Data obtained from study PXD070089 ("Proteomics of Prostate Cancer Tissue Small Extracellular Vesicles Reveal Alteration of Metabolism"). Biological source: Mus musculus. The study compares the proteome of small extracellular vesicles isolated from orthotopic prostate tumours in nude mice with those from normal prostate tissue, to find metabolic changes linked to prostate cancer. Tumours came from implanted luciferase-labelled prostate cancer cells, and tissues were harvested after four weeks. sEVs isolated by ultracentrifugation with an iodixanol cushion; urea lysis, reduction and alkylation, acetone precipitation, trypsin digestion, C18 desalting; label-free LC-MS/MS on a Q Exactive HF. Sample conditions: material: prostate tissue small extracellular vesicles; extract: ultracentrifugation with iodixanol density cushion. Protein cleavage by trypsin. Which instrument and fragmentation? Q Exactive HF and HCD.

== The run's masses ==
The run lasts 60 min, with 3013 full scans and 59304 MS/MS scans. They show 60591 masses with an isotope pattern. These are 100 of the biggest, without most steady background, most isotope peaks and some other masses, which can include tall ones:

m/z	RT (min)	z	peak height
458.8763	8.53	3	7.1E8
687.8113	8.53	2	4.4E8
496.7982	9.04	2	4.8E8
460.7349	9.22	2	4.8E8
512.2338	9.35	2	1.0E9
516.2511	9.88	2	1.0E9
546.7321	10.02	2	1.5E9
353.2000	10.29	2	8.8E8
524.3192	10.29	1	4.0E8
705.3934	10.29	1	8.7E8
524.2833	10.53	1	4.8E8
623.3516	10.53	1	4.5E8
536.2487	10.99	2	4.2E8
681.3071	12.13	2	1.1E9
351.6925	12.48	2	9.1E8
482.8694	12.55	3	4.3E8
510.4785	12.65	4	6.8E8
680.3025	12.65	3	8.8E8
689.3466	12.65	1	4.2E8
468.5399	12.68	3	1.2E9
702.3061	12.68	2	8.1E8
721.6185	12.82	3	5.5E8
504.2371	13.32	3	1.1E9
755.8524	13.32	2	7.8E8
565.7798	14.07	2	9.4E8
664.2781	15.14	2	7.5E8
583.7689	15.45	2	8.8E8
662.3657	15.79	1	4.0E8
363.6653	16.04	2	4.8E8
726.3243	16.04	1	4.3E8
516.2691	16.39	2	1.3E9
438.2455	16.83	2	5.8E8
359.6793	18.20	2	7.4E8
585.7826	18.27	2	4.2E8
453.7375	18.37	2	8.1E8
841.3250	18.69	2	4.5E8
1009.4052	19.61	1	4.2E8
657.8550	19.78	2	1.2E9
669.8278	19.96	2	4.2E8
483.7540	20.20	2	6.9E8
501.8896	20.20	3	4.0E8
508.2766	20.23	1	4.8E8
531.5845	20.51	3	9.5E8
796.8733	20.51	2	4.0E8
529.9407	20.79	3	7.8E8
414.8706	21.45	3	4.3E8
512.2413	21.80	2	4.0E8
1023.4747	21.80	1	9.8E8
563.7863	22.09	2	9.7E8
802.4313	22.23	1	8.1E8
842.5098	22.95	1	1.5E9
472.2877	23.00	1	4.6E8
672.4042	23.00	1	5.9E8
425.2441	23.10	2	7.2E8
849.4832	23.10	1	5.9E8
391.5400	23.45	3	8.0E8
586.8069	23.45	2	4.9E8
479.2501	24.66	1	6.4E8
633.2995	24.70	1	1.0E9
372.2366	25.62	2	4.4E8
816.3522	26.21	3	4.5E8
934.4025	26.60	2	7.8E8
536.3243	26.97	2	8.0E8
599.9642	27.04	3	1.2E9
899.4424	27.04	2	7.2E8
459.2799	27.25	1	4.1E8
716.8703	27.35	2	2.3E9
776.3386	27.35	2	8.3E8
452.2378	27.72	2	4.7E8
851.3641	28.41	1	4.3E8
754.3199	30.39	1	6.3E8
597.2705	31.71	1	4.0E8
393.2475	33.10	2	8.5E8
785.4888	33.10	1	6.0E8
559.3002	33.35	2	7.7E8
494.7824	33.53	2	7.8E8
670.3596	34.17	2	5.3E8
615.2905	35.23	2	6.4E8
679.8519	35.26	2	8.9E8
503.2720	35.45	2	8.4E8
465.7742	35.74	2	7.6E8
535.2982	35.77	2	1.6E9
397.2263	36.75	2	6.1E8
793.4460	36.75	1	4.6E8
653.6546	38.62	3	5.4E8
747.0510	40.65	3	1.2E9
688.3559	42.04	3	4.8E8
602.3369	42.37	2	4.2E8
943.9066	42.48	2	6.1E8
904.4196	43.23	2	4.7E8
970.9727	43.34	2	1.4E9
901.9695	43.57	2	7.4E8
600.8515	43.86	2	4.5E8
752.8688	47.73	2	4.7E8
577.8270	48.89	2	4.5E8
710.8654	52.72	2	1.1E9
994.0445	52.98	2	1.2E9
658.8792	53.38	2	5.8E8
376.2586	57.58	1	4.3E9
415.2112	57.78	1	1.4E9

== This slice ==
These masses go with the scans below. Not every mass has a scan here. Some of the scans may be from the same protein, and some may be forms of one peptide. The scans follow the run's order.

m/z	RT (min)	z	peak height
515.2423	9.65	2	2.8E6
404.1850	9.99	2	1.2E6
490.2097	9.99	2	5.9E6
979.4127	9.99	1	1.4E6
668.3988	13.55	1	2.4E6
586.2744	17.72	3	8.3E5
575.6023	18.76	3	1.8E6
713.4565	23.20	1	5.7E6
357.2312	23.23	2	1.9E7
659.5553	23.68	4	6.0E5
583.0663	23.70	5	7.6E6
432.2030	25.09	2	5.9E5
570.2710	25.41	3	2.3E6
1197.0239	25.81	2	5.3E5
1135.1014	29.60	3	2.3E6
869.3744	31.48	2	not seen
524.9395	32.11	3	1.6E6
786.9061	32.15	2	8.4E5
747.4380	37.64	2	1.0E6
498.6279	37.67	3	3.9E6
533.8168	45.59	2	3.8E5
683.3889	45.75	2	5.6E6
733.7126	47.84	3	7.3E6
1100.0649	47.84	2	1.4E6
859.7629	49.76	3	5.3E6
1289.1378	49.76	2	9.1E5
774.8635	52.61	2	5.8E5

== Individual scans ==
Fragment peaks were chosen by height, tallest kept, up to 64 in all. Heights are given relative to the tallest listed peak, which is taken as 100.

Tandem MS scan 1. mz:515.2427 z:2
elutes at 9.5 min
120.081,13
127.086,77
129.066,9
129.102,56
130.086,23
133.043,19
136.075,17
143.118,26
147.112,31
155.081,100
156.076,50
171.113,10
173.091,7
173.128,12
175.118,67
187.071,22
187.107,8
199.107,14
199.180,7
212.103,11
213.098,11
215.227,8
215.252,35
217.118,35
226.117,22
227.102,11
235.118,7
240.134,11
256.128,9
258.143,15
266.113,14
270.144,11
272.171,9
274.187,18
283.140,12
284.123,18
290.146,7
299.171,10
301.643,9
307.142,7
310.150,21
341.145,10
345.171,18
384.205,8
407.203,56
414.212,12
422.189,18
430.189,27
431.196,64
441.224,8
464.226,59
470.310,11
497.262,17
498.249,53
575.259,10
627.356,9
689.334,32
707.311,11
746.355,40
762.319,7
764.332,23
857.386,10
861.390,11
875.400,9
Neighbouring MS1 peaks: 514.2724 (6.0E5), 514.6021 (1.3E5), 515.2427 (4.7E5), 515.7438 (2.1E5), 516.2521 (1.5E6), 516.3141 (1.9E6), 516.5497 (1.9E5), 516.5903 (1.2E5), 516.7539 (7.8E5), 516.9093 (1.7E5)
Putative peptide: GPEGPQGPPGH (prob. 99%)
Annotation:
120.081,13 <?>
127.086,77 <a2>
129.066,9 <?>
129.102,56 <?>
130.086,23 <?>
133.043,19 <?>
136.075,17 <?>
143.118,26 <?>
147.112,31 <?>
155.081,100 <b2>
156.076,50 <y1>
171.113,10 <?>
173.091,7 <?>
173.128,12 <?>
175.118,67 <?>
187.071,22 <?>
187.107,8 <?>
199.107,14 <?>
199.180,7 <?>
212.103,11 <?>
213.098,11 <y2>
215.227,8 <?>
215.252,35 <?>
217.118,35 <?>
226.117,22 <?>
227.102,11 <?>
235.118,7 <?>
240.134,11 <?>
256.128,9 <a3>
258.143,15 <?>
266.113,14 <b3-H2O>
270.144,11 <?>
272.171,9 <?>
274.187,18 <?>
283.140,12 <internal GPQ>
284.123,18 <b3>
290.146,7 <?>
299.171,10 <?>
301.643,9 <?>
307.142,7 <?>
310.150,21 <y3>
341.145,10 <b4>
345.171,18 <y7++>
384.205,8 <?>
407.203,56 <y4>
414.212,12 <?>
422.189,18 <?>
430.189,27 <?>
431.196,64 <?>
441.224,8 <?>
464.226,59 <y5>
470.310,11 <?>
497.262,17 <?>
498.249,53 <?>
575.259,10 <y6-NH3>
627.356,9 <?>
689.334,32 <y7>
707.311,11 <?>
746.355,40 <y8>
762.319,7 <?>
764.332,23 <?>
857.386,10 <b10-NH3>
861.390,11 <?>
875.400,9 <y9>

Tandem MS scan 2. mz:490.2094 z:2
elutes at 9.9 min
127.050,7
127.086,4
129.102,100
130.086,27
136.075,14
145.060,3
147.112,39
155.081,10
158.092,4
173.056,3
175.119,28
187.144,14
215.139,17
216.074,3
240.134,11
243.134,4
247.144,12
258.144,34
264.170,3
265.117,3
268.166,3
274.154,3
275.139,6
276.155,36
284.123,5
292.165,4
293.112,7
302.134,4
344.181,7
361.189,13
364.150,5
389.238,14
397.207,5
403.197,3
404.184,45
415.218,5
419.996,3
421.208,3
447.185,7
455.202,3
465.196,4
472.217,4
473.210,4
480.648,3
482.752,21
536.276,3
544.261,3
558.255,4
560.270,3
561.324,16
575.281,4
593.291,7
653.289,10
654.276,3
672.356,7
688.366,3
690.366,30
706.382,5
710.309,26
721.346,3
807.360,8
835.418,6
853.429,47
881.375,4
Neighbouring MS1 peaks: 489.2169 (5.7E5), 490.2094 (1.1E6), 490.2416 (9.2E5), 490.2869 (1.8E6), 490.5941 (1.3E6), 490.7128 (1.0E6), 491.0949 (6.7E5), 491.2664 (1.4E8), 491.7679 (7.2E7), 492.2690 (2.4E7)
Putative peptide: GDPGYEGER (prob. 99%)
Annotation:
127.050,7 <?>
127.086,4 <?>
129.102,100 <?>
130.086,27 <?>
136.075,14 <immonium Y>
145.060,3 <a2>
147.112,39 <?>
155.081,10 <?>
158.092,4 <y1-NH3>
173.056,3 <b2>
175.119,28 <y1>
187.144,14 <?>
215.139,17 <?>
216.074,3 <?>
240.134,11 <?>
243.134,4 <?>
247.144,12 <?>
258.144,34 <?>
264.170,3 <?>
265.117,3 <?>
268.166,3 <?>
274.154,3 <?>
275.139,6 <?>
276.155,36 <?>
284.123,5 <?>
292.165,4 <?>
293.112,7 <?>
302.134,4 <?>
344.181,7 <?>
361.189,13 <?>
364.150,5 <?>
389.238,14 <?>
397.207,5 <?>
403.197,3 <?>
404.184,45 <y7++>
415.218,5 <?>
419.996,3 <?>
421.208,3 <?>
447.185,7 <internal PGYE>
455.202,3 <?>
465.196,4 <?>
472.217,4 <y4-H2O>
473.210,4 <?>
480.648,3 <?>
482.752,21 <?>
536.276,3 <?>
544.261,3 <?>
558.255,4 <?>
560.270,3 <?>
561.324,16 <?>
575.281,4 <?>
593.291,7 <?>
653.289,10 <y5>
654.276,3 <?>
672.356,7 <?>
688.366,3 <?>
690.366,30 <?>
706.382,5 <?>
710.309,26 <y6>
721.346,3 <?>
807.360,8 <y7>
835.418,6 <?>
853.429,47 <?>
881.375,4 <?>

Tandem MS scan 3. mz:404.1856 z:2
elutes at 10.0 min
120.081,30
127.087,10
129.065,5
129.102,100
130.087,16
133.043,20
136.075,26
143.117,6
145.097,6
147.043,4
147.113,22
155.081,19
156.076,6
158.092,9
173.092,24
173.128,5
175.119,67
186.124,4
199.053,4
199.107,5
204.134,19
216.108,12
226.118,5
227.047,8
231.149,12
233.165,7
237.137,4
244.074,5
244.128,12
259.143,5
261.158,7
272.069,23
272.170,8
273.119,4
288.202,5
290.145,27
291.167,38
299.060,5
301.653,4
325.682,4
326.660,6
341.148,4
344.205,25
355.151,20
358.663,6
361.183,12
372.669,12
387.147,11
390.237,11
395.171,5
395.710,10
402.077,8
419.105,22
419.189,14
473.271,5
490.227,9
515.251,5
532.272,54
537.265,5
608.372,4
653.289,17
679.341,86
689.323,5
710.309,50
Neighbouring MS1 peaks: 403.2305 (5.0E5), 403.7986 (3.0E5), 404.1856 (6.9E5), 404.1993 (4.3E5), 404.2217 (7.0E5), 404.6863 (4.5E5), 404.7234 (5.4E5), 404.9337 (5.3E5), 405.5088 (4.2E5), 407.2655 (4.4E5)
Compared with scan 2, the neutral mass is about 172.05 Da lighter. The two peak together, so the shorter may have broken off the longer in the ion source. Recurring here: scan 2's y1, y5 and y6.
Putative peptide: PGYEGER (prob. 98%)
Annotation:
120.081,30 <?>
127.087,10 <a2>
129.065,5 <?>
129.102,100 <?>
130.087,16 <?>
133.043,20 <?>
136.075,26 <immonium Y>
143.117,6 <?>
145.097,6 <?>
147.043,4 <?>
147.113,22 <?>
155.081,19 <b2>
156.076,6 <?>
158.092,9 <y1-NH3>
173.092,24 <?>
173.128,5 <?>
175.119,67 <y1>
186.124,4 <?>
199.053,4 <?>
199.107,5 <?>
204.134,19 <?>
216.108,12 <?>
226.118,5 <?>
227.047,8 <?>
231.149,12 <?>
233.165,7 <?>
237.137,4 <?>
244.074,5 <?>
244.128,12 <?>
259.143,5 <?>
261.158,7 <?>
272.069,23 <?>
272.170,8 <?>
273.119,4 <?>
288.202,5 <?>
290.145,27 <?>
291.167,38 <?>
299.060,5 <?>
301.653,4 <?>
325.682,4 <?>
326.660,6 <?>
341.148,4 <?>
344.205,25 <?>
355.151,20 <?>
358.663,6 <?>
361.183,12 <y3>
372.669,12 <?>
387.147,11 <?>
390.237,11 <?>
395.171,5 <?>
395.710,10 <?>
402.077,8 <?>
419.105,22 <?>
419.189,14 <?>
473.271,5 <?>
490.227,9 <y4>
515.251,5 <?>
532.272,54 <?>
537.265,5 <?>
608.372,4 <?>
653.289,17 <y5>
679.341,86 <?>
689.323,5 <?>
710.309,50 <y6>

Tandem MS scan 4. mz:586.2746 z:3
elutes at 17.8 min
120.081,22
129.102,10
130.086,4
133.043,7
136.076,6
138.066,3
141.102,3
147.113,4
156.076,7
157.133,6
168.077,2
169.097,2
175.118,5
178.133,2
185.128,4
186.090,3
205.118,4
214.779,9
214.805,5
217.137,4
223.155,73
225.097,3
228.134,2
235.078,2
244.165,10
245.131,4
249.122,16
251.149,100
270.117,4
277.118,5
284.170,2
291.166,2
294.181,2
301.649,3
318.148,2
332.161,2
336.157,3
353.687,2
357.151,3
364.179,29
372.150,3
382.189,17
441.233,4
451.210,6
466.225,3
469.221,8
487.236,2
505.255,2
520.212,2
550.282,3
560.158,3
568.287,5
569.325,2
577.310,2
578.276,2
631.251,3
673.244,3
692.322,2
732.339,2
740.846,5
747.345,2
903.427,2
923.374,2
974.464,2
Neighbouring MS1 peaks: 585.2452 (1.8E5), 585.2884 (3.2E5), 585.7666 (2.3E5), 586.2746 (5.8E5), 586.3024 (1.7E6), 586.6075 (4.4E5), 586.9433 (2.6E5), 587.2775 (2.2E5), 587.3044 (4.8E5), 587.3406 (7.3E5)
Putative peptide: FEPGQSHAGVVQYSHN (prob. 95%)
Annotation:
120.081,22 <immonium F>
129.102,10 <?>
130.086,4 <?>
133.043,7 <?>
136.076,6 <immonium Y>
138.066,3 <?>
141.102,3 <?>
147.113,4 <?>
156.076,7 <?>
157.133,6 <?>
168.077,2 <?>
169.097,2 <?>
175.118,5 <?>
178.133,2 <?>
185.128,4 <?>
186.090,3 <?>
205.118,4 <?>
214.779,9 <?>
214.805,5 <?>
217.137,4 <?>
223.155,73 <?>
225.097,3 <?>
228.134,2 <?>
235.078,2 <?>
244.165,10 <?>
245.131,4 <?>
249.122,16 <a2>
251.149,100 <?>
270.117,4 <y2>
277.118,5 <b2>
284.170,2 <?>
291.166,2 <?>
294.181,2 <?>
301.649,3 <?>
318.148,2 <?>
332.161,2 <?>
336.157,3 <?>
353.687,2 <?>
357.151,3 <y3>
364.179,29 <?>
372.150,3 <?>
382.189,17 <?>
441.233,4 <?>
451.210,6 <?>
466.225,3 <?>
469.221,8 <?>
487.236,2 <?>
505.255,2 <?>
520.212,2 <y4>
550.282,3 <?>
560.158,3 <?>
568.287,5 <?>
569.325,2 <?>
577.310,2 <?>
578.276,2 <?>
631.251,3 <y5-NH3>
673.244,3 <?>
692.322,2 <y13++>
732.339,2 <y14-NH3++>
740.846,5 <y14++>
747.345,2 <y6>
903.427,2 <y8>
923.374,2 <?>
974.464,2 <y9>

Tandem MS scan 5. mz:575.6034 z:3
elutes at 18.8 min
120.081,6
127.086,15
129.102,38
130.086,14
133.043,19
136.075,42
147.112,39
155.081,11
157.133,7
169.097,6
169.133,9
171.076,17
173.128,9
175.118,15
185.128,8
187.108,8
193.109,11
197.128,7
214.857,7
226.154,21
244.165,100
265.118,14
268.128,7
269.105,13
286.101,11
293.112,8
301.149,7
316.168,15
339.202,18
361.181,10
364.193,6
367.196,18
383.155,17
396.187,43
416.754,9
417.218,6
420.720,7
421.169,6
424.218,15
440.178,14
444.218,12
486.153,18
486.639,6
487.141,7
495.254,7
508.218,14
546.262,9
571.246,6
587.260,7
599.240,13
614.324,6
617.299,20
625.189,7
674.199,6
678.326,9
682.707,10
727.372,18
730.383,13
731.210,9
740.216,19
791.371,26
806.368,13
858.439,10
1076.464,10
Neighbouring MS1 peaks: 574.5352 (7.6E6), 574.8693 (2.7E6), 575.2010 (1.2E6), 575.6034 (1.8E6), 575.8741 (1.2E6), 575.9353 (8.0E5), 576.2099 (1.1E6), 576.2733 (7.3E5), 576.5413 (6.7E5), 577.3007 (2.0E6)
Putative peptide: GAP(ox)GPVGPP(ox)GDP(ox)GLM(ox)GER (prob. 65%)
Annotation:
120.081,6 <?>
127.086,15 <?>
129.102,38 <?>
130.086,14 <?>
133.043,19 <?>
136.075,42 <?>
147.112,39 <?>
155.081,11 <?>
157.133,7 <?>
169.097,6 <?>
169.133,9 <?>
171.076,17 <?>
173.128,9 <?>
175.118,15 <y1>
185.128,8 <?>
187.108,8 <?>
193.109,11 <?>
197.128,7 <?>
214.857,7 <?>
226.154,21 <?>
244.165,100 <?>
265.118,14 <?>
268.128,7 <?>
269.105,13 <?>
286.101,11 <?>
293.112,8 <?>
301.149,7 <?>
316.168,15 <?>
339.202,18 <?>
361.181,10 <y3>
364.193,6 <?>
367.196,18 <?>
383.155,17 <?>
396.187,43 <b5>
416.754,9 <?>
417.218,6 <?>
420.720,7 <?>
421.169,6 <?>
424.218,15 <?>
440.178,14 <?>
444.218,12 <y4-CH4SO>
486.153,18 <?>
486.639,6 <?>
487.141,7 <?>
495.254,7 <b6>
508.218,14 <y4>
546.262,9 <?>
571.246,6 <?>
587.260,7 <y11++>
599.240,13 <?>
614.324,6 <y6-CH4SO>
617.299,20 <?>
625.189,7 <?>
674.199,6 <?>
678.326,9 <y6>
682.707,10 <?>
727.372,18 <y7-CH4SO>
730.383,13 <?>
731.210,9 <?>
740.216,19 <?>
791.371,26 <y7>
806.368,13 <?>
858.439,10 <?>
1076.464,10 <y10>

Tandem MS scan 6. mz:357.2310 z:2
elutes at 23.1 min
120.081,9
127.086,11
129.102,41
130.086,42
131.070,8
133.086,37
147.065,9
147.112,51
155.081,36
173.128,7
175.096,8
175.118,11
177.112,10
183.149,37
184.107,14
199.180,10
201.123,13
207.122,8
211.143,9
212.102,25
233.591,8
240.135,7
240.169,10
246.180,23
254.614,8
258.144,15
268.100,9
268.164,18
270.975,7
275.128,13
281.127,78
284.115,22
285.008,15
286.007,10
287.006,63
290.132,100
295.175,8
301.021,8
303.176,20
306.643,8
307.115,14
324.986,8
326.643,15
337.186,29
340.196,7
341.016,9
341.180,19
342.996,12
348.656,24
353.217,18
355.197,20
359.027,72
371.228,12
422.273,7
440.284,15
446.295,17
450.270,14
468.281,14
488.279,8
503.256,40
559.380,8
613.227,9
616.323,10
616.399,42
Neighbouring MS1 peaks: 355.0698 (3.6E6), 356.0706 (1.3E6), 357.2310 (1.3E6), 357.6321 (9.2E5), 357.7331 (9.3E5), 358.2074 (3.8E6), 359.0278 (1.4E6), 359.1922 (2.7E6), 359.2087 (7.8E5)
Putative peptide: PGISLVK (prob. 99%)
Annotation:
120.081,9 <?>
127.086,11 <a2>
129.102,41 <y1-H2O>
130.086,42 <y1-NH3>
131.070,8 <?>
133.086,37 <?>
147.065,9 <?>
147.112,51 <y1>
155.081,36 <b2>
173.128,7 <?>
175.096,8 <?>
175.118,11 <?>
177.112,10 <?>
183.149,37 <?>
184.107,14 <?>
199.180,10 <?>
201.123,13 <?>
207.122,8 <?>
211.143,9 <?>
212.102,25 <?>
233.591,8 <?>
240.135,7 <internal GIS-H2O>
240.169,10 <a3>
246.180,23 <y2>
254.614,8 <?>
258.144,15 <internal GIS>
268.100,9 <?>
268.164,18 <b3>
270.975,7 <?>
275.128,13 <?>
281.127,78 <?>
284.115,22 <?>
285.008,15 <?>
286.007,10 <?>
287.006,63 <?>
290.132,100 <?>
295.175,8 <?>
301.021,8 <?>
303.176,20 <?>
306.643,8 <?>
307.115,14 <?>
324.986,8 <?>
326.643,15 <?>
337.186,29 <b4-H2O>
340.196,7 <?>
341.016,9 <?>
341.180,19 <?>
342.996,12 <?>
348.656,24 <?>
353.217,18 <?>
355.197,20 <b4>
359.027,72 <?>
371.228,12 <internal GISL>
422.273,7 <?>
440.284,15 <a5>
446.295,17 <y4>
450.270,14 <b5-H2O>
468.281,14 <b5>
488.279,8 <?>
503.256,40 <?>
559.380,8 <y5>
613.227,9 <?>
616.323,10 <?>
616.399,42 <y6>

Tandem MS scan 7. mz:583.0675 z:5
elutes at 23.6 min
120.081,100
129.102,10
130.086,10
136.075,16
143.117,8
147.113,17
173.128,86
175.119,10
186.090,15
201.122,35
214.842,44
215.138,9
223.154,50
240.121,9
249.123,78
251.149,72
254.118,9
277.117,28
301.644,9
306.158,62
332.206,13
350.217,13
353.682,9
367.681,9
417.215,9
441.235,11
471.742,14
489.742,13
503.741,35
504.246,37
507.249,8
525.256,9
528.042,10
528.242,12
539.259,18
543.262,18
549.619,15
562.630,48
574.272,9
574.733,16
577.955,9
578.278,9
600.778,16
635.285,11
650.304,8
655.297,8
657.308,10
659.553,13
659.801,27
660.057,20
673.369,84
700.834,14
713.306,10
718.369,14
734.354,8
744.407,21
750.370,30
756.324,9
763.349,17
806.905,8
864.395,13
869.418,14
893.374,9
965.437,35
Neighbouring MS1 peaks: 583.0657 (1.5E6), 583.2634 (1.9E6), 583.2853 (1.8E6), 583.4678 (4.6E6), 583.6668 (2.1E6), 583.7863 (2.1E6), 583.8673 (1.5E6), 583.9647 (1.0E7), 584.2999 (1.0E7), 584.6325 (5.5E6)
Putative peptide: FEPGQSHAGVVQYSHNQMQEHVDMR (prob. 60%)
Annotation:
120.081,100 <immonium F>
129.102,10 <?>
130.086,10 <?>
136.075,16 <immonium Y>
143.117,8 <?>
147.113,17 <?>
173.128,86 <?>
175.119,10 <y1>
186.090,15 <?>
201.122,35 <?>
214.842,44 <?>
215.138,9 <?>
223.154,50 <?>
240.121,9 <?>
249.123,78 <a2>
251.149,72 <?>
254.118,9 <?>
277.117,28 <b2>
301.644,9 <?>
306.158,62 <y2>
332.206,13 <?>
350.217,13 <?>
353.682,9 <?>
367.681,9 <?>
417.215,9 <?>
441.235,11 <?>
471.742,14 <?>
489.742,13 <?>
503.741,35 <?>
504.246,37 <?>
507.249,8 <?>
525.256,9 <?>
528.042,10 <?>
528.242,12 <?>
539.259,18 <?>
543.262,18 <?>
549.619,15 <?>
562.630,48 <?>
574.272,9 <?>
574.733,16 <?>
577.955,9 <?>
578.278,9 <?>
600.778,16 <?>
635.285,11 <?>
650.304,8 <?>
655.297,8 <?>
657.308,10 <y5>
659.553,13 <?>
659.801,27 <?>
660.057,20 <?>
673.369,84 <?>
700.834,14 <b13++>
713.306,10 <?>
718.369,14 <?>
734.354,8 <?>
744.407,21 <?>
750.370,30 <?>
756.324,9 <y12++>
763.349,17 <?>
806.905,8 <?>
864.395,13 <?>
869.418,14 <?>
893.374,9 <?>
965.437,35 <?>

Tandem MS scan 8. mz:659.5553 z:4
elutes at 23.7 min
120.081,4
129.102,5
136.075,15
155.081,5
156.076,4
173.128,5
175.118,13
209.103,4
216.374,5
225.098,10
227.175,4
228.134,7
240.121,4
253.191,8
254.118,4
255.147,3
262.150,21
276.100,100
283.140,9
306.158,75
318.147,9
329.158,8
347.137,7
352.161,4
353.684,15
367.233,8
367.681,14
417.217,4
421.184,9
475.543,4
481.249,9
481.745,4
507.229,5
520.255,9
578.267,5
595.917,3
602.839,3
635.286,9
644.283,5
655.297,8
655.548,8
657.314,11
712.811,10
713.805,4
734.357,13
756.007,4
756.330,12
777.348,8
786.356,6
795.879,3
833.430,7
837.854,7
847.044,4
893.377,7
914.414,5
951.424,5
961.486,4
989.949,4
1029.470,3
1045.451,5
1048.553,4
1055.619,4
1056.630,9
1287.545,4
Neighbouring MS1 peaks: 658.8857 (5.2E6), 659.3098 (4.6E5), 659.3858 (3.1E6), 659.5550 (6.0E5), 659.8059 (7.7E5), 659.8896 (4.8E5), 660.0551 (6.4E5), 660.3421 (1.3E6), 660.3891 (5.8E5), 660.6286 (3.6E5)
Putative peptide: PGQSHAGVVQYSHNQMQEHVDMR (prob. 99%)
Annotation:
120.081,4 <?>
129.102,5 <?>
136.075,15 <immonium Y>
155.081,5 <b2>
156.076,4 <?>
173.128,5 <?>
175.118,13 <y1>
209.103,4 <internal HA>
216.374,5 <?>
225.098,10 <internal SH>
227.175,4 <?>
228.134,7 <internal VQ>
240.121,4 <?>
253.191,8 <?>
254.118,4 <b5++>
255.147,3 <a3>
262.150,21 <?>
276.100,100 <?>
283.140,9 <b3>
306.158,75 <y2>
318.147,9 <b7++>
329.158,8 <y5++>
347.137,7 <?>
352.161,4 <b4-H2O>
353.684,15 <?>
367.233,8 <?>
367.681,14 <b8++>
417.217,4 <b9++>
421.184,9 <y3>
475.543,4 <y11+++>
481.249,9 <b10++>
481.745,4 <?>
507.229,5 <b5>
520.255,9 <y4>
578.267,5 <b6>
595.917,3 <?>
602.839,3 <?>
635.286,9 <b7>
644.283,5 <y10++>
655.297,8 <parent-NH3++++>
655.548,8 <parent-NH3++++ 13C>
657.314,11 <y5>
712.811,10 <y11++>
713.805,4 <?>
734.357,13 <b8>
756.007,4 <y19+++>
756.330,12 <y12++>
777.348,8 <b21+++>
786.356,6 <y6>
795.879,3 <b15++>
833.430,7 <b9>
837.854,7 <y13++>
847.044,4 <?>
893.377,7 <y14-NH3++>
914.414,5 <y7>
951.424,5 <y15++>
961.486,4 <b10>
989.949,4 <b18++>
1029.470,3 <y17++>
1045.451,5 <y8>
1048.553,4 <?>
1055.619,4 <?>
1056.630,9 <?>
1287.545,4 <y10>

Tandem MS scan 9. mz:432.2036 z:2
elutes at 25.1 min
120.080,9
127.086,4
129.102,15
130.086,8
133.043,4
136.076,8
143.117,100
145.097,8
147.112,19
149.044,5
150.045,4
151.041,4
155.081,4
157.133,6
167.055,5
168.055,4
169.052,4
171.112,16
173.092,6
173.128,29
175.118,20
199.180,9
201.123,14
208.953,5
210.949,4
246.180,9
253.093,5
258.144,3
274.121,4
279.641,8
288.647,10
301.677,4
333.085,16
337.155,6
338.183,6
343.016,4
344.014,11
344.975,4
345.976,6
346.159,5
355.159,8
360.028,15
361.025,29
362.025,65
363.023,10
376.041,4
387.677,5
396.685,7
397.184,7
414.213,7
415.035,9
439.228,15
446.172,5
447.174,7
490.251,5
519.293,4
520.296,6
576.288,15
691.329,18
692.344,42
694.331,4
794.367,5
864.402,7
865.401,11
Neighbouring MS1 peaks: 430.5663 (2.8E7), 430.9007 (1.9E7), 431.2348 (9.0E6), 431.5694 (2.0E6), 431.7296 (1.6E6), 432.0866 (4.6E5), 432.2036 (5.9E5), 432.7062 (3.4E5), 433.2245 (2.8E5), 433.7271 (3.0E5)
Putative peptide: ATDHTYR (prob. 99%)
Annotation:
120.080,9 <?>
127.086,4 <?>
129.102,15 <?>
130.086,8 <?>
133.043,4 <?>
136.076,8 <immonium Y>
143.117,100 <?>
145.097,8 <a2>
147.112,19 <?>
149.044,5 <?>
150.045,4 <?>
151.041,4 <?>
155.081,4 <b2-H2O>
157.133,6 <?>
167.055,5 <?>
168.055,4 <?>
169.052,4 <?>
171.112,16 <?>
173.092,6 <b2>
173.128,29 <?>
175.118,20 <y1>
199.180,9 <?>
201.123,14 <?>
208.953,5 <?>
210.949,4 <?>
246.180,9 <?>
253.093,5 <?>
258.144,3 <?>
274.121,4 <?>
279.641,8 <y4-H2O++>
288.647,10 <y4++>
301.677,4 <?>
333.085,16 <?>
337.155,6 <y5-H2O++>
338.183,6 <y2>
343.016,4 <?>
344.014,11 <?>
344.975,4 <?>
345.976,6 <?>
346.159,5 <y5++>
355.159,8 <?>
360.028,15 <?>
361.025,29 <?>
362.025,65 <?>
363.023,10 <?>
376.041,4 <?>
387.677,5 <y6-H2O++>
396.685,7 <y6++>
397.184,7 <y6++ 13C>
414.213,7 <?>
415.035,9 <?>
439.228,15 <y3>
446.172,5 <?>
447.174,7 <?>
490.251,5 <?>
519.293,4 <?>
520.296,6 <?>
576.288,15 <y4>
691.329,18 <y5>
692.344,42 <?>
694.331,4 <?>
794.367,5 <?>
864.402,7 <?>
865.401,11 <?>

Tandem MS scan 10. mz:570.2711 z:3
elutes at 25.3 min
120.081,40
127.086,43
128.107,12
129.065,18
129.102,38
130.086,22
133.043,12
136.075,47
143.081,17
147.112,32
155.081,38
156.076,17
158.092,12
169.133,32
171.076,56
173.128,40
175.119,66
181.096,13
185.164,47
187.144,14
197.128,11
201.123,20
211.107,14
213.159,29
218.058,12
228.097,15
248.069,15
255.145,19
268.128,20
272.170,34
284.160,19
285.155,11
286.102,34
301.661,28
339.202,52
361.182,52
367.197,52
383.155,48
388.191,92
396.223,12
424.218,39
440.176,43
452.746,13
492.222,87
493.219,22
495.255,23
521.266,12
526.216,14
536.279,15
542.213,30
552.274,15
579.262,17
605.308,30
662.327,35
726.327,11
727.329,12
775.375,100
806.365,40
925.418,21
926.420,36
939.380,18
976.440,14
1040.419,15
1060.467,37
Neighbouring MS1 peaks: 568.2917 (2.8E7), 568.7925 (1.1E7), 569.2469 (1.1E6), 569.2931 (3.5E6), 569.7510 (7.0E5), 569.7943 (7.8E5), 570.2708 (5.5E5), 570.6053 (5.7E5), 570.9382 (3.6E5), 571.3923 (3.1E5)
Putative peptide: GAP(ox)GPVGPP(ox)GDP(ox)GLMGER (prob. 65%)
Annotation:
120.081,40 <?>
127.086,43 <?>
128.107,12 <?>
129.065,18 <b2>
129.102,38 <?>
130.086,22 <?>
133.043,12 <?>
136.075,47 <?>
143.081,17 <?>
147.112,32 <?>
155.081,38 <?>
156.076,17 <?>
158.092,12 <y1-NH3>
169.133,32 <?>
171.076,56 <?>
173.128,40 <?>
175.119,66 <y1>
181.096,13 <y3++>
185.164,47 <?>
187.144,14 <?>
197.128,11 <?>
201.123,20 <?>
211.107,14 <?>
213.159,29 <?>
218.058,12 <?>
228.097,15 <?>
248.069,15 <?>
255.145,19 <?>
268.128,20 <internal P(ox)GP>
272.170,34 <?>
284.160,19 <internal P(ox)GL>
285.155,11 <?>
286.102,34 <internal P(ox)GD>
301.661,28 <?>
339.202,52 <?>
361.182,52 <y3>
367.197,52 <internal P(ox)GPV>
383.155,48 <internal PP(ox)GD>
388.191,92 <y7++>
396.223,12 <?>
424.218,39 <internal P(ox)GPVG>
440.176,43 <?>
452.746,13 <?>
492.222,87 <y4>
493.219,22 <?>
495.255,23 <b6>
521.266,12 <internal P(ox)GPVGP>
526.216,14 <?>
536.279,15 <?>
542.213,30 <?>
552.274,15 <b7>
579.262,17 <y11++>
605.308,30 <y5>
662.327,35 <y6>
726.327,11 <?>
727.329,12 <?>
775.375,100 <y7>
806.365,40 <?>
925.418,21 <?>
926.420,36 <?>
939.380,18 <?>
976.440,14 <?>
1040.419,15 <?>
1060.467,37 <y10>

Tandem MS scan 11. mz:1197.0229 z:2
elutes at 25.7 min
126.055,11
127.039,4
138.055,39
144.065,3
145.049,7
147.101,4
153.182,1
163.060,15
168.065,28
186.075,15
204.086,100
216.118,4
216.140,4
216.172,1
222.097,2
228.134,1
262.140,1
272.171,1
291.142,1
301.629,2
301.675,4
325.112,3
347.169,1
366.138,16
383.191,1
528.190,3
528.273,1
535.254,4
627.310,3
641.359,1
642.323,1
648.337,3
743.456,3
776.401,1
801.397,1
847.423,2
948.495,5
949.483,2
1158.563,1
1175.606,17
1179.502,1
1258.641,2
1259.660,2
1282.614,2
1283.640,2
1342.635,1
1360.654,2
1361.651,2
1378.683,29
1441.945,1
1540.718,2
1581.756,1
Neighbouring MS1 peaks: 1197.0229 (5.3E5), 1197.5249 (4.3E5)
Putative peptide: N(HexNAc2Hex5)ITAQIC(cam)IDK via the M+1 peak (prob. 90%)
Annotation:
126.055,11 <?>
127.039,4 <?>
138.055,39 <ox HexNAc fragment>
144.065,3 <ox HexNAc fragment>
145.049,7 <?>
147.101,4 <?>
153.182,1 <?>
163.060,15 <?>
168.065,28 <ox HexNAc-2H2O>
186.075,15 <ox HexNAc-H2O>
204.086,100 <ox HexNAc>
216.118,4 <?>
216.140,4 <?>
216.172,1 <?>
222.097,2 <?>
228.134,1 <b2>
262.140,1 <y2>
272.171,1 <?>
291.142,1 <?>
301.629,2 <?>
301.675,4 <?>
325.112,3 <?>
347.169,1 <?>
366.138,16 <ox HexHexNAc>
383.191,1 <b4-NH3>
528.190,3 <ox Hex2HexNAc>
528.273,1 <b5>
535.254,4 <y4>
627.310,3 <?>
641.359,1 <b6>
642.323,1 <?>
648.337,3 <y5>
743.456,3 <?>
776.401,1 <y6>
801.397,1 <b7>
847.423,2 <y7>
948.495,5 <y8>
949.483,2 <?>
1158.563,1 <?>
1175.606,17 <Y0>
1179.502,1 <?>
1258.641,2 <?>
1259.660,2 <?>
1282.614,2 <?>
1283.640,2 <?>
1342.635,1 <?>
1360.654,2 <?>
1361.651,2 <?>
1378.683,29 <Y1>
1441.945,1 <?>
1540.718,2 <?>
1581.756,1 <Y2>

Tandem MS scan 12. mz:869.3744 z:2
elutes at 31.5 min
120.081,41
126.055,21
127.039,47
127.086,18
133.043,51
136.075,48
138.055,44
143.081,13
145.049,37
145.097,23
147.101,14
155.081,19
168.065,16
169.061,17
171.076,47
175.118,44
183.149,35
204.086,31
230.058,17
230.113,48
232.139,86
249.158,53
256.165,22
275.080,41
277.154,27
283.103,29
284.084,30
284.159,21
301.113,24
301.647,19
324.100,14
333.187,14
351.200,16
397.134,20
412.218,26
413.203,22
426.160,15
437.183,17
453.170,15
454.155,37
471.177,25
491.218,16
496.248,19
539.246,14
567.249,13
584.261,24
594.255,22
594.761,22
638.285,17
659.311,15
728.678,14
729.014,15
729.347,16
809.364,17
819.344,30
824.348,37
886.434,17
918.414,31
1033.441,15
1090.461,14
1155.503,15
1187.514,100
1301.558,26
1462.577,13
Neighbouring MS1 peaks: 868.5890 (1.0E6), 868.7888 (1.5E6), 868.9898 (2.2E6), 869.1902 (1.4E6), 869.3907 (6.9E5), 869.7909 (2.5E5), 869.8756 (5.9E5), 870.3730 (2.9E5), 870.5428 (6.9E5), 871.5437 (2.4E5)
Putative peptide: LYC(cam)NPGDVC(cam)YYASR (prob. 99%)
Annotation:
120.081,41 <?>
126.055,21 <?>
127.039,47 <?>
127.086,18 <?>
133.043,51 <immonium C(cam)>
136.075,48 <immonium Y>
138.055,44 <?>
143.081,13 <?>
145.049,37 <?>
145.097,23 <?>
147.101,14 <?>
155.081,19 <?>
168.065,16 <?>
169.061,17 <?>
171.076,47 <?>
175.118,44 <y1>
183.149,35 <?>
204.086,31 <?>
230.058,17 <?>
230.113,48 <?>
232.139,86 <?>
249.158,53 <a2>
256.165,22 <?>
275.080,41 <?>
277.154,27 <b2>
283.103,29 <?>
284.084,30 <?>
284.159,21 <?>
301.113,24 <?>
301.647,19 <?>
324.100,14 <?>
333.187,14 <y3>
351.200,16 <?>
397.134,20 <?>
412.218,26 <?>
413.203,22 <?>
426.160,15 <?>
437.183,17 <b3>
453.170,15 <?>
454.155,37 <?>
471.177,25 <?>
491.218,16 <?>
496.248,19 <y4>
539.246,14 <?>
567.249,13 <?>
584.261,24 <?>
594.255,22 <y10++>
594.761,22 <y10++ 13C>
638.285,17 <?>
659.311,15 <y5>
728.678,14 <?>
729.014,15 <?>
729.347,16 <?>
809.364,17 <?>
819.344,30 <y6>
824.348,37 <?>
886.434,17 <?>
918.414,31 <y7>
1033.441,15 <y8>
1090.461,14 <y9>
1155.503,15 <?>
1187.514,100 <y10>
1301.558,26 <y11>
1462.577,13 <?>

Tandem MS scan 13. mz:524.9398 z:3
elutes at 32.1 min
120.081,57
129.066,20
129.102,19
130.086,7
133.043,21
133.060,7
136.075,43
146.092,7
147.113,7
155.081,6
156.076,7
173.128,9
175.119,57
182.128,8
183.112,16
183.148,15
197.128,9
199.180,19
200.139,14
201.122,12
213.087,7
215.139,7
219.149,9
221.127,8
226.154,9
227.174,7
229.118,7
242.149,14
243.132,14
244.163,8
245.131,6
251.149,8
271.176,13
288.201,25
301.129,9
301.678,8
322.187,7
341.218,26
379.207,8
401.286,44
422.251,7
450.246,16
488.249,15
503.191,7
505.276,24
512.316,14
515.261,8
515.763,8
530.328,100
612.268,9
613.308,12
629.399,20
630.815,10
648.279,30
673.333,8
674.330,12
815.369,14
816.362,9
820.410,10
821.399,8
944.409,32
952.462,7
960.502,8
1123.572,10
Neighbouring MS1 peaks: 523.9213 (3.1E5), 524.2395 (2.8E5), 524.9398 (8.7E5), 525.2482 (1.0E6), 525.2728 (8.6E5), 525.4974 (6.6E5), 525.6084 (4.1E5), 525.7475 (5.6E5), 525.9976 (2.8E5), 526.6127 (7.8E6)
Putative peptide: AGALHYSDEVEIIR (prob. 99%)
Annotation:
120.081,57 <?>
129.066,20 <b2>
129.102,19 <?>
130.086,7 <?>
133.043,21 <?>
133.060,7 <?>
136.075,43 <immonium Y>
146.092,7 <?>
147.113,7 <?>
155.081,6 <?>
156.076,7 <?>
173.128,9 <?>
175.119,57 <y1>
182.128,8 <?>
183.112,16 <?>
183.148,15 <?>
197.128,9 <?>
199.180,19 <internal II-CO>
200.139,14 <?>
201.122,12 <internal EV-CO>
213.087,7 <?>
215.139,7 <internal EI-CO>
219.149,9 <?>
221.127,8 <?>
226.154,9 <?>
227.174,7 <internal II>
229.118,7 <internal EV>
242.149,14 <internal GAL>
243.132,14 <internal EI>
244.163,8 <?>
245.131,6 <?>
251.149,8 <internal LH>
271.176,13 <y2-NH3>
288.201,25 <y2>
301.129,9 <internal HY>
301.678,8 <?>
322.187,7 <internal ALH>
341.218,26 <?>
379.207,8 <internal GALH>
401.286,44 <y3>
422.251,7 <a5>
450.246,16 <b5>
488.249,15 <?>
503.191,7 <internal HYSD>
505.276,24 <?>
512.316,14 <y4-H2O>
515.261,8 <?>
515.763,8 <?>
530.328,100 <y4>
612.268,9 <?>
613.308,12 <b6>
629.399,20 <y5>
630.815,10 <y10++>
648.279,30 <?>
673.333,8 <?>
674.330,12 <?>
815.369,14 <b8>
816.362,9 <?>
820.410,10 <?>
821.399,8 <?>
944.409,32 <b9>
952.462,7 <?>
960.502,8 <y8>
1123.572,10 <y9>

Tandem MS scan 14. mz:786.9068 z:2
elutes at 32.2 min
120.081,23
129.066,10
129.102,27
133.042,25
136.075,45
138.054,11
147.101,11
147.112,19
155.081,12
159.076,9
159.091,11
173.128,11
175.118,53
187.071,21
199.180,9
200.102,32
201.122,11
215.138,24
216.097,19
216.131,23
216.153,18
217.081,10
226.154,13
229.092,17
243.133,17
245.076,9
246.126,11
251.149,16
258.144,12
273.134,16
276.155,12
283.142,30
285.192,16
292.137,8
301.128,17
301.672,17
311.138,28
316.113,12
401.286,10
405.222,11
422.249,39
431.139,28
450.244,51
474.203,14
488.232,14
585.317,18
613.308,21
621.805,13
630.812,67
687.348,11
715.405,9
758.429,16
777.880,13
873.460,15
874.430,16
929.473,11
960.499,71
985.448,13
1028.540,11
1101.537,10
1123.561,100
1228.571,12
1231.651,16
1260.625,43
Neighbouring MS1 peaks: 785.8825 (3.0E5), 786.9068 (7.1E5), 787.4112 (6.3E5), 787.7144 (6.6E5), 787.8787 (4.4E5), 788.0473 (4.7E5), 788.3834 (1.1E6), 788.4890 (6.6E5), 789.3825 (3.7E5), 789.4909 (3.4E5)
The same neutral mass as scan 13, at another charge and at about the same time. The peaks in common include that scan's b2, b5, b6, y1, y3, y8, y9 and y10++.
Putative peptide: AGALHYSDEVEIIR (prob. 99%)
Annotation:
120.081,23 <?>
129.066,10 <b2>
129.102,27 <?>
133.042,25 <?>
136.075,45 <immonium Y>
138.054,11 <?>
147.101,11 <?>
147.112,19 <?>
155.081,12 <?>
159.076,9 <?>
159.091,11 <?>
173.128,11 <?>
175.118,53 <y1>
187.071,21 <?>
199.180,9 <?>
200.102,32 <b3>
201.122,11 <?>
215.138,24 <internal EI-CO>
216.097,19 <?>
216.131,23 <?>
216.153,18 <?>
217.081,10 <internal DE-CO>
226.154,13 <?>
229.092,17 <?>
243.133,17 <internal EI>
245.076,9 <internal DE>
246.126,11 <?>
251.149,16 <internal LH>
258.144,12 <?>
273.134,16 <internal HY-CO>
276.155,12 <?>
283.142,30 <?>
285.192,16 <?>
292.137,8 <?>
301.128,17 <internal HY>
301.672,17 <?>
311.138,28 <?>
316.113,12 <?>
401.286,10 <y3>
405.222,11 <?>
422.249,39 <a5>
431.139,28 <?>
450.244,51 <b5>
474.203,14 <?>
488.232,14 <?>
585.317,18 <?>
613.308,21 <b6>
621.805,13 <y10-H2O++>
630.812,67 <y10++>
687.348,11 <y11++>
715.405,9 <?>
758.429,16 <?>
777.880,13 <?>
873.460,15 <y7>
874.430,16 <?>
929.473,11 <?>
960.499,71 <y8>
985.448,13 <?>
1028.540,11 <?>
1101.537,10 <?>
1123.561,100 <y9>
1228.571,12 <?>
1231.651,16 <?>
1260.625,43 <y10>

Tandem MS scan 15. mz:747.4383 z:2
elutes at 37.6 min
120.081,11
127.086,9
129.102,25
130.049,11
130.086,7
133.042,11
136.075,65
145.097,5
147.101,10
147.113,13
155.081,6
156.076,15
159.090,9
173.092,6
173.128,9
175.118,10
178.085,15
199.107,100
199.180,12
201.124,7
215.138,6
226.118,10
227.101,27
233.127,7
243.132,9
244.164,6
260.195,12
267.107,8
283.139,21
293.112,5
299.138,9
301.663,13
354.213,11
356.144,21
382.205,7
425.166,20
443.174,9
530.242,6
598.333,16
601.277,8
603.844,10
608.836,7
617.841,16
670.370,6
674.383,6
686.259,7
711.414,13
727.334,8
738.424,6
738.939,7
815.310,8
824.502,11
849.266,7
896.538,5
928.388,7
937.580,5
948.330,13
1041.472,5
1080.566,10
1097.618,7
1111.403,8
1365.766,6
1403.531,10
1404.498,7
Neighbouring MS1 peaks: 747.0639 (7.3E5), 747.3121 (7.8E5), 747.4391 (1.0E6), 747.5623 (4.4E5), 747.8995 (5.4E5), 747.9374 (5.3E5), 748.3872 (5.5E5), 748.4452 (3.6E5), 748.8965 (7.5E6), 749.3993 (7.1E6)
Putative peptide: KGLEELLIGGSHLK (prob. 99%)
Annotation:
120.081,11 <?>
127.086,9 <?>
129.102,25 <y1-H2O>
130.049,11 <?>
130.086,7 <y1-NH3>
133.042,11 <?>
136.075,65 <?>
145.097,5 <?>
147.101,10 <?>
147.113,13 <y1>
155.081,6 <?>
156.076,15 <?>
159.090,9 <?>
173.092,6 <?>
173.128,9 <?>
175.118,10 <?>
178.085,15 <?>
199.107,100 <?>
199.180,12 <?>
201.124,7 <?>
215.138,6 <?>
226.118,10 <?>
227.101,27 <?>
233.127,7 <?>
243.132,9 <?>
244.164,6 <?>
260.195,12 <y2>
267.107,8 <?>
283.139,21 <?>
293.112,5 <?>
299.138,9 <?>
301.663,13 <?>
354.213,11 <?>
356.144,21 <?>
382.205,7 <?>
425.166,20 <?>
443.174,9 <?>
530.242,6 <?>
598.333,16 <y6>
601.277,8 <?>
603.844,10 <?>
608.836,7 <b12-H2O++>
617.841,16 <b12++>
670.370,6 <b6>
674.383,6 <b13++>
686.259,7 <?>
711.414,13 <y7>
727.334,8 <?>
738.424,6 <parent-H2O++>
738.939,7 <?>
815.310,8 <?>
824.502,11 <y8>
849.266,7 <?>
896.538,5 <b8>
928.388,7 <?>
937.580,5 <y9>
948.330,13 <?>
1041.472,5 <?>
1080.566,10 <?>
1097.618,7 <b11>
1111.403,8 <?>
1365.766,6 <y13>
1403.531,10 <?>
1404.498,7 <?>

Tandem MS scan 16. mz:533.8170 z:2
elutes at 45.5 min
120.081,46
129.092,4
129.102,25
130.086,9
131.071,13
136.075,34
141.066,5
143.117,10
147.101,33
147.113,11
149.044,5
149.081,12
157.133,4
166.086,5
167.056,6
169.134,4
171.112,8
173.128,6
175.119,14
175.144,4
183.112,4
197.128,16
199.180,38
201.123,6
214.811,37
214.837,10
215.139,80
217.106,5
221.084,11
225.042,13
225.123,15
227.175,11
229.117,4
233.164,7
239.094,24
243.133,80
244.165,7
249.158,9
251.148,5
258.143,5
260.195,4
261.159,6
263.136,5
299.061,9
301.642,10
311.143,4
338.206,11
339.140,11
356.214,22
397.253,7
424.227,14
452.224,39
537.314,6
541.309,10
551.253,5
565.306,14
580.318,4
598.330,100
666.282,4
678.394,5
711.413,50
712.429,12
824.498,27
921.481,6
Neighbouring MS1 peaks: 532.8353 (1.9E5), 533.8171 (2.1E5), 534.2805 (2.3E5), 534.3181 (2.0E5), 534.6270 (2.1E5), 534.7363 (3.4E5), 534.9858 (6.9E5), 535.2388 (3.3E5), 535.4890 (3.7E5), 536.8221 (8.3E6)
Relative to scan 15, the neutral mass is about 427.24 Da lighter. The peaks in common include that scan's y1, y2, y6, y7 and y8. Moved by the same mass: that scan's b6 to 243.133 (b2 here).
Putative peptide: ELLIGGSHLK (prob. 99%)
Annotation:
120.081,46 <?>
129.092,4 <?>
129.102,25 <y1-H2O>
130.086,9 <y1-NH3>
131.071,13 <?>
136.075,34 <?>
141.066,5 <?>
143.117,10 <internal IG-CO>
147.101,33 <?>
147.113,11 <y1>
149.044,5 <?>
149.081,12 <?>
157.133,4 <?>
166.086,5 <?>
167.056,6 <?>
169.134,4 <?>
171.112,8 <internal IG>
173.128,6 <?>
175.119,14 <?>
175.144,4 <?>
183.112,4 <?>
197.128,16 <?>
199.180,38 <internal LL-CO>
201.123,6 <?>
214.811,37 <?>
214.837,10 <?>
215.139,80 <a2>
217.106,5 <?>
221.084,11 <?>
225.042,13 <?>
225.123,15 <b2-H2O>
227.175,11 <internal LL>
229.117,4 <?>
233.164,7 <?>
239.094,24 <?>
243.133,80 <b2>
244.165,7 <?>
249.158,9 <?>
251.148,5 <internal HL>
258.143,5 <?>
260.195,4 <y2>
261.159,6 <?>
263.136,5 <?>
299.061,9 <?>
301.642,10 <?>
311.143,4 <?>
338.206,11 <b3-H2O>
339.140,11 <internal GGSH>
356.214,22 <b3>
397.253,7 <y3>
424.227,14 <?>
452.224,39 <?>
537.314,6 <?>
541.309,10 <y5>
551.253,5 <?>
565.306,14 <?>
580.318,4 <y6-H2O>
598.330,100 <y6>
666.282,4 <?>
678.394,5 <?>
711.413,50 <y7>
712.429,12 <?>
824.498,27 <y8>
921.481,6 <?>

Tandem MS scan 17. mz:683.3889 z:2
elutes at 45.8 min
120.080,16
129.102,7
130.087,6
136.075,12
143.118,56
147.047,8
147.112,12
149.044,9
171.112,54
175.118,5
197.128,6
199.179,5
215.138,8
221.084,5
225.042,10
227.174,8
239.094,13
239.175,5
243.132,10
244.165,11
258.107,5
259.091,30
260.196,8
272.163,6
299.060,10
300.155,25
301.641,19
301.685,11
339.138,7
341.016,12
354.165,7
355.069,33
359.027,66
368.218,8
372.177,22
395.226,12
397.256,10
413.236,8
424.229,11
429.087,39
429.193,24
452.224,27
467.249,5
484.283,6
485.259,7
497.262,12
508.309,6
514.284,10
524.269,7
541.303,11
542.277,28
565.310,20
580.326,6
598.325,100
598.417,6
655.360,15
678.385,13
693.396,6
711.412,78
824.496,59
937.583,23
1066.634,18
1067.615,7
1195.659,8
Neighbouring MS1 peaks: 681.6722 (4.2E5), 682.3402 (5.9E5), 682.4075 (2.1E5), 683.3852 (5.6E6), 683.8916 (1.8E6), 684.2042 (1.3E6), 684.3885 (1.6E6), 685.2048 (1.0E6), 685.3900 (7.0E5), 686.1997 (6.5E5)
Compared with scan 15, the neutral mass is about 128.10 Da lighter. The peaks in common include scan 15's y1, y2, y6, y7, y8 and y9. Moved by the same mass: that scan's b6 to 542.277 (b5 here).
Putative peptide: GLEELLIGGSHLK (prob. 99%)
Annotation:
120.080,16 <?>
129.102,7 <y1-H2O>
130.087,6 <y1-NH3>
136.075,12 <?>
143.118,56 <a2>
147.047,8 <?>
147.112,12 <y1>
149.044,9 <?>
171.112,54 <b2>
175.118,5 <?>
197.128,6 <?>
199.179,5 <internal LL-CO>
215.138,8 <internal LE-CO>
221.084,5 <?>
225.042,10 <?>
227.174,8 <internal LL>
239.094,13 <?>
239.175,5 <?>
243.132,10 <internal LE>
244.165,11 <?>
258.107,5 <?>
259.091,30 <internal EE>
260.196,8 <y2>
272.163,6 <a3>
299.060,10 <?>
300.155,25 <b3>
301.641,19 <?>
301.685,11 <?>
339.138,7 <internal GGSH>
341.016,12 <?>
354.165,7 <internal LEE-H2O>
355.069,33 <?>
359.027,66 <?>
368.218,8 <?>
372.177,22 <internal LEE>
395.226,12 <?>
397.256,10 <y3>
413.236,8 <?>
424.229,11 <?>
429.087,39 <?>
429.193,24 <b4>
452.224,27 <?>
467.249,5 <?>
484.283,6 <y4>
485.259,7 <internal LEEL>
497.262,12 <?>
508.309,6 <?>
514.284,10 <a5>
524.269,7 <b5-H2O>
541.303,11 <y5>
542.277,28 <b5>
565.310,20 <?>
580.326,6 <y6-H2O>
598.325,100 <y6>
598.417,6 <?>
655.360,15 <b6>
678.385,13 <?>
693.396,6 <y7-H2O>
711.412,78 <y7>
824.496,59 <y8>
937.583,23 <y9>
1066.634,18 <y10>
1067.615,7 <?>
1195.659,8 <y11>

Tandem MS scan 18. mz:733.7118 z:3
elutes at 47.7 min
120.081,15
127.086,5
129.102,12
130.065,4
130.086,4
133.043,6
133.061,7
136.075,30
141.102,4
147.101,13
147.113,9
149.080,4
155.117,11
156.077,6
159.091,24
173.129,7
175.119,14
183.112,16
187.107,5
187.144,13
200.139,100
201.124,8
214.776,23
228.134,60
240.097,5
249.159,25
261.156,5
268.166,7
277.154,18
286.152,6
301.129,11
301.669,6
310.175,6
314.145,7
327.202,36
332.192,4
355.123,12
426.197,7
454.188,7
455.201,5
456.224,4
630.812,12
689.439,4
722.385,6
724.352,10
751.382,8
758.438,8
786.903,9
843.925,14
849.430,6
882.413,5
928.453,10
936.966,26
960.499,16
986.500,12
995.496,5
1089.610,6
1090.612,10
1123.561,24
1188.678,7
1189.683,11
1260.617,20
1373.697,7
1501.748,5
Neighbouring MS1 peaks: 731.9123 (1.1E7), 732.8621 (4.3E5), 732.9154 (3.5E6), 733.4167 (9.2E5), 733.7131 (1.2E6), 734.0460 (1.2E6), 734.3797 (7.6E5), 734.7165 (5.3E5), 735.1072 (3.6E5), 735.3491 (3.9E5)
Relative to scan 14, the neutral mass is about 626.31 Da heavier. The peaks in common include scan 14's y1, y8, y9, y10 and y10++.
Putative peptide: NLVWNAGALHYSDEVEIIR (prob. 99%)
Annotation:
120.081,15 <?>
127.086,5 <?>
129.102,12 <?>
130.065,4 <?>
130.086,4 <?>
133.043,6 <?>
133.061,7 <?>
136.075,30 <immonium Y>
141.102,4 <?>
147.101,13 <?>
147.113,9 <?>
149.080,4 <?>
155.117,11 <?>
156.077,6 <?>
159.091,24 <immonium W>
173.129,7 <?>
175.119,14 <y1>
183.112,16 <?>
187.107,5 <?>
187.144,13 <?>
200.139,100 <a2>
201.124,8 <?>
214.776,23 <?>
228.134,60 <b2>
240.097,5 <?>
249.159,25 <?>
261.156,5 <?>
268.166,7 <?>
277.154,18 <?>
286.152,6 <internal VW>
301.129,11 <internal WN>
301.669,6 <?>
310.175,6 <b3-NH3>
314.145,7 <internal NAGA>
327.202,36 <b3>
332.192,4 <?>
355.123,12 <?>
426.197,7 <?>
454.188,7 <?>
455.201,5 <?>
456.224,4 <?>
630.812,12 <y10++>
689.439,4 <?>
722.385,6 <?>
724.352,10 <?>
751.382,8 <y13++>
758.438,8 <y6>
786.903,9 <y14++>
843.925,14 <y15++>
849.430,6 <?>
882.413,5 <?>
928.453,10 <y16-NH3++>
936.966,26 <y16++>
960.499,16 <y8>
986.500,12 <y17++>
995.496,5 <?>
1089.610,6 <?>
1090.612,10 <?>
1123.561,24 <y9>
1188.678,7 <?>
1189.683,11 <?>
1260.617,20 <y10>
1373.697,7 <y11>
1501.748,5 <y13>

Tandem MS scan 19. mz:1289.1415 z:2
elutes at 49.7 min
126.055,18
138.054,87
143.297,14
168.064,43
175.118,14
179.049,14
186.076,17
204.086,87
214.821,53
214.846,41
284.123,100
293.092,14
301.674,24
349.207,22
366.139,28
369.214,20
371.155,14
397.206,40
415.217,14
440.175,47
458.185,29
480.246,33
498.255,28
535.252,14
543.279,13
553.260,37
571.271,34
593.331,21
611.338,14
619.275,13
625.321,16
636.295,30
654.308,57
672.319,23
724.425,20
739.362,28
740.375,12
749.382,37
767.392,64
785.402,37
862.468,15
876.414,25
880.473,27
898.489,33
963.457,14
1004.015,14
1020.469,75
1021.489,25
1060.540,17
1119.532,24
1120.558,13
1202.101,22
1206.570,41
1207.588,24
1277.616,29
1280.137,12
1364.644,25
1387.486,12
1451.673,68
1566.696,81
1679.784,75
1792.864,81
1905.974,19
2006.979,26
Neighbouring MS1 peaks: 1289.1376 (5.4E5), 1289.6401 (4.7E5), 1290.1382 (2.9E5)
Putative peptide: SSPADITILLDSSASVGSHNFETTK (prob. 99%)
Annotation:
126.055,18 <?>
138.054,87 <?>
143.297,14 <?>
168.064,43 <?>
175.118,14 <?>
179.049,14 <?>
186.076,17 <?>
204.086,87 <?>
214.821,53 <?>
214.846,41 <?>
284.123,100 <internal PAD>
293.092,14 <?>
301.674,24 <?>
349.207,22 <y3>
366.139,28 <?>
369.214,20 <?>
371.155,14 <internal SPAD>
397.206,40 <internal PADI>
415.217,14 <?>
440.175,47 <b5-H2O>
458.185,29 <b5>
480.246,33 <?>
498.255,28 <internal PADIT>
535.252,14 <?>
543.279,13 <a6>
553.260,37 <b6-H2O>
571.271,34 <b6>
593.331,21 <?>
611.338,14 <internal PADITI>
619.275,13 <?>
625.321,16 <y5>
636.295,30 <?>
654.308,57 <b7-H2O>
672.319,23 <b7>
724.425,20 <?>
739.362,28 <y6>
740.375,12 <?>
749.382,37 <?>
767.392,64 <b8-H2O>
785.402,37 <b8>
862.468,15 <?>
876.414,25 <y7>
880.473,27 <b9-H2O>
898.489,33 <b9>
963.457,14 <y8>
1004.015,14 <y19++>
1020.469,75 <y9>
1021.489,25 <?>
1060.540,17 <y20++>
1119.532,24 <y10>
1120.558,13 <?>
1202.101,22 <y23++>
1206.570,41 <y11>
1207.588,24 <b24-NH3++>
1277.616,29 <y12>
1280.137,12 <parent-H2O++>
1364.644,25 <y13>
1387.486,12 <?>
1451.673,68 <y14>
1566.696,81 <y15>
1679.784,75 <y16>
1792.864,81 <y17>
1905.974,19 <y18>
2006.979,26 <y19>

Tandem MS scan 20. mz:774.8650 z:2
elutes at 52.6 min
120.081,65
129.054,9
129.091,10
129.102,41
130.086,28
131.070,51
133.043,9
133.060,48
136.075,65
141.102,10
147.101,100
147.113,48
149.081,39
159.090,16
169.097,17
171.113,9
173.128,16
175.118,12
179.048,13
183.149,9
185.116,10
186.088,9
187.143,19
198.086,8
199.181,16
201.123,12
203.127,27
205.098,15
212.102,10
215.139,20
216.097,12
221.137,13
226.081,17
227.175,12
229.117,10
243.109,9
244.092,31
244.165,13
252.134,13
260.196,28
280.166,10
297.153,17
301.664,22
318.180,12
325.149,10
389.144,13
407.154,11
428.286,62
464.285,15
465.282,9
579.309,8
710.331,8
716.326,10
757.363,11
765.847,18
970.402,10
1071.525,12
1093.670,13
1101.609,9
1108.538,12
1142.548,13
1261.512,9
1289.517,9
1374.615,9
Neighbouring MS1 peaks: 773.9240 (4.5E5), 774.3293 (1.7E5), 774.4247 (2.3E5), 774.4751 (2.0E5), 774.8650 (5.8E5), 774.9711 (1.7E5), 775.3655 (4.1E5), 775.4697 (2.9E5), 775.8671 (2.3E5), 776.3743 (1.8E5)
Putative peptide: ENYAELLDDGFLK and a sodium ion in place of a proton (+21.982 Da), position not fixed by the fragments (prob. 90%)
Annotation:
120.081,65 <immonium F>
129.054,9 <?>
129.091,10 <?>
129.102,41 <y1-H2O>
130.086,28 <y1-NH3>
131.070,51 <?>
133.043,9 <?>
133.060,48 <?>
136.075,65 <immonium Y>
141.102,10 <?>
147.101,100 <?>
147.113,48 <y1>
149.081,39 <?>
159.090,16 <?>
169.097,17 <?>
171.113,9 <?>
173.128,16 <?>
175.118,12 <?>
179.048,13 <?>
183.149,9 <?>
185.116,10 <?>
186.088,9 <?>
187.143,19 <?>
198.086,8 <?>
199.181,16 <?>
201.123,12 <?>
203.127,27 <?>
205.098,15 <?>
212.102,10 <?>
215.139,20 <?>
216.097,12 <a2>
221.137,13 <?>
226.081,17 <b2-H2O>
227.175,12 <?>
229.117,10 <?>
243.109,9 <?>
244.092,31 <b2>
244.165,13 <?>
252.134,13 <?>
260.196,28 <y2>
280.166,10 <?>
297.153,17 <?>
301.664,22 <?>
318.180,12 <internal GFL>
325.149,10 <?>
389.144,13 <b3-H2O>
407.154,11 <b3>
428.286,62 <?>
464.285,15 <y4>
465.282,9 <?>
579.309,8 <y5>
710.331,8 <y12++>
716.326,10 <y6>
757.363,11 <?>
765.847,18 <parent-H2O++>
970.402,10 <b8>
1071.525,12 <y9>
1093.670,13 <?>
1101.609,9 <?>
1108.538,12 <?>
1142.548,13 <y10>
1261.512,9 <?>
1289.517,9 <b11>
1374.615,9 <?>

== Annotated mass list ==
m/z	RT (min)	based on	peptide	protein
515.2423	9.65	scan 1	GPEGPQGPPGH	Col6a1
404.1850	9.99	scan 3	PGYEGER	Col6a1
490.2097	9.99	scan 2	GDPGYEGER	Col6a1
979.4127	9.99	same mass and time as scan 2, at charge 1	GDPGYEGER	Col6a1
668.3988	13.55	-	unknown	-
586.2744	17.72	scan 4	FEPGQSHAGVVQYSHN	Col6a1
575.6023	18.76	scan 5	GAP(ox)GPVGPP(ox)GDP(ox)GLM(ox)GER (uncertain)	Col6a1, if the peptide is right
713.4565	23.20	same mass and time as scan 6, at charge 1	PGISLVK	Col6a1
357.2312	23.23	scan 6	PGISLVK	Col6a1
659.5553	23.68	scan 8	PGQSHAGVVQYSHNQMQEHVDMR	Col6a1
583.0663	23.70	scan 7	FEPGQSHAGVVQYSHNQMQEHVDMR (uncertain)	Col6a1, if the peptide is right
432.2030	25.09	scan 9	ATDHTYR	Col6a1
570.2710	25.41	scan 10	GAP(ox)GPVGPP(ox)GDP(ox)GLMGER (uncertain)	Col6a1, if the peptide is right
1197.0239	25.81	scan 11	N(HexNAc2Hex5)ITAQIC(cam)IDK via the M+1 peak	Col6a1
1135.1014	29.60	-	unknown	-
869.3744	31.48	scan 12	LYC(cam)NPGDVC(cam)YYASR	Col4a2
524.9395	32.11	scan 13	AGALHYSDEVEIIR	Col6a1
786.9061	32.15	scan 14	AGALHYSDEVEIIR	Col6a1
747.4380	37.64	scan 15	KGLEELLIGGSHLK	Col6a1
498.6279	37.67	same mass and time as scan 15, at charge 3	KGLEELLIGGSHLK	Col6a1
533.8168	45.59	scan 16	ELLIGGSHLK	Col6a1
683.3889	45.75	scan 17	GLEELLIGGSHLK	Col6a1
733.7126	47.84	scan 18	NLVWNAGALHYSDEVEIIR	Col6a1
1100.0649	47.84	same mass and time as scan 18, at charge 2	NLVWNAGALHYSDEVEIIR	Col6a1
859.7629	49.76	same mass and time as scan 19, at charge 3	SSPADITILLDSSASVGSHNFETTK	Col6a1
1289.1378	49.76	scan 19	SSPADITILLDSSASVGSHNFETTK	Col6a1
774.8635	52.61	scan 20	ENYAELLDDGFLK, carrying a sodium ion in place of a proton (+21.982 Da) at an undetermined site	Col6a1

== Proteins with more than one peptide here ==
- Scans 1, 2, 3, 4, 6, 8, 9, 11, 13, 14, 15, 16, 17, 18, 19 and 20: 15 peptides of Collagen alpha-1(VI) chain (Col6a1, Q04857). These scans cover residues 82-100, 134-147, 203-209, 262-270, 574-584, 652-676, 781-810 and 822-846 of its 1025 residues. Scans 5, 7 and 10 may belong here too.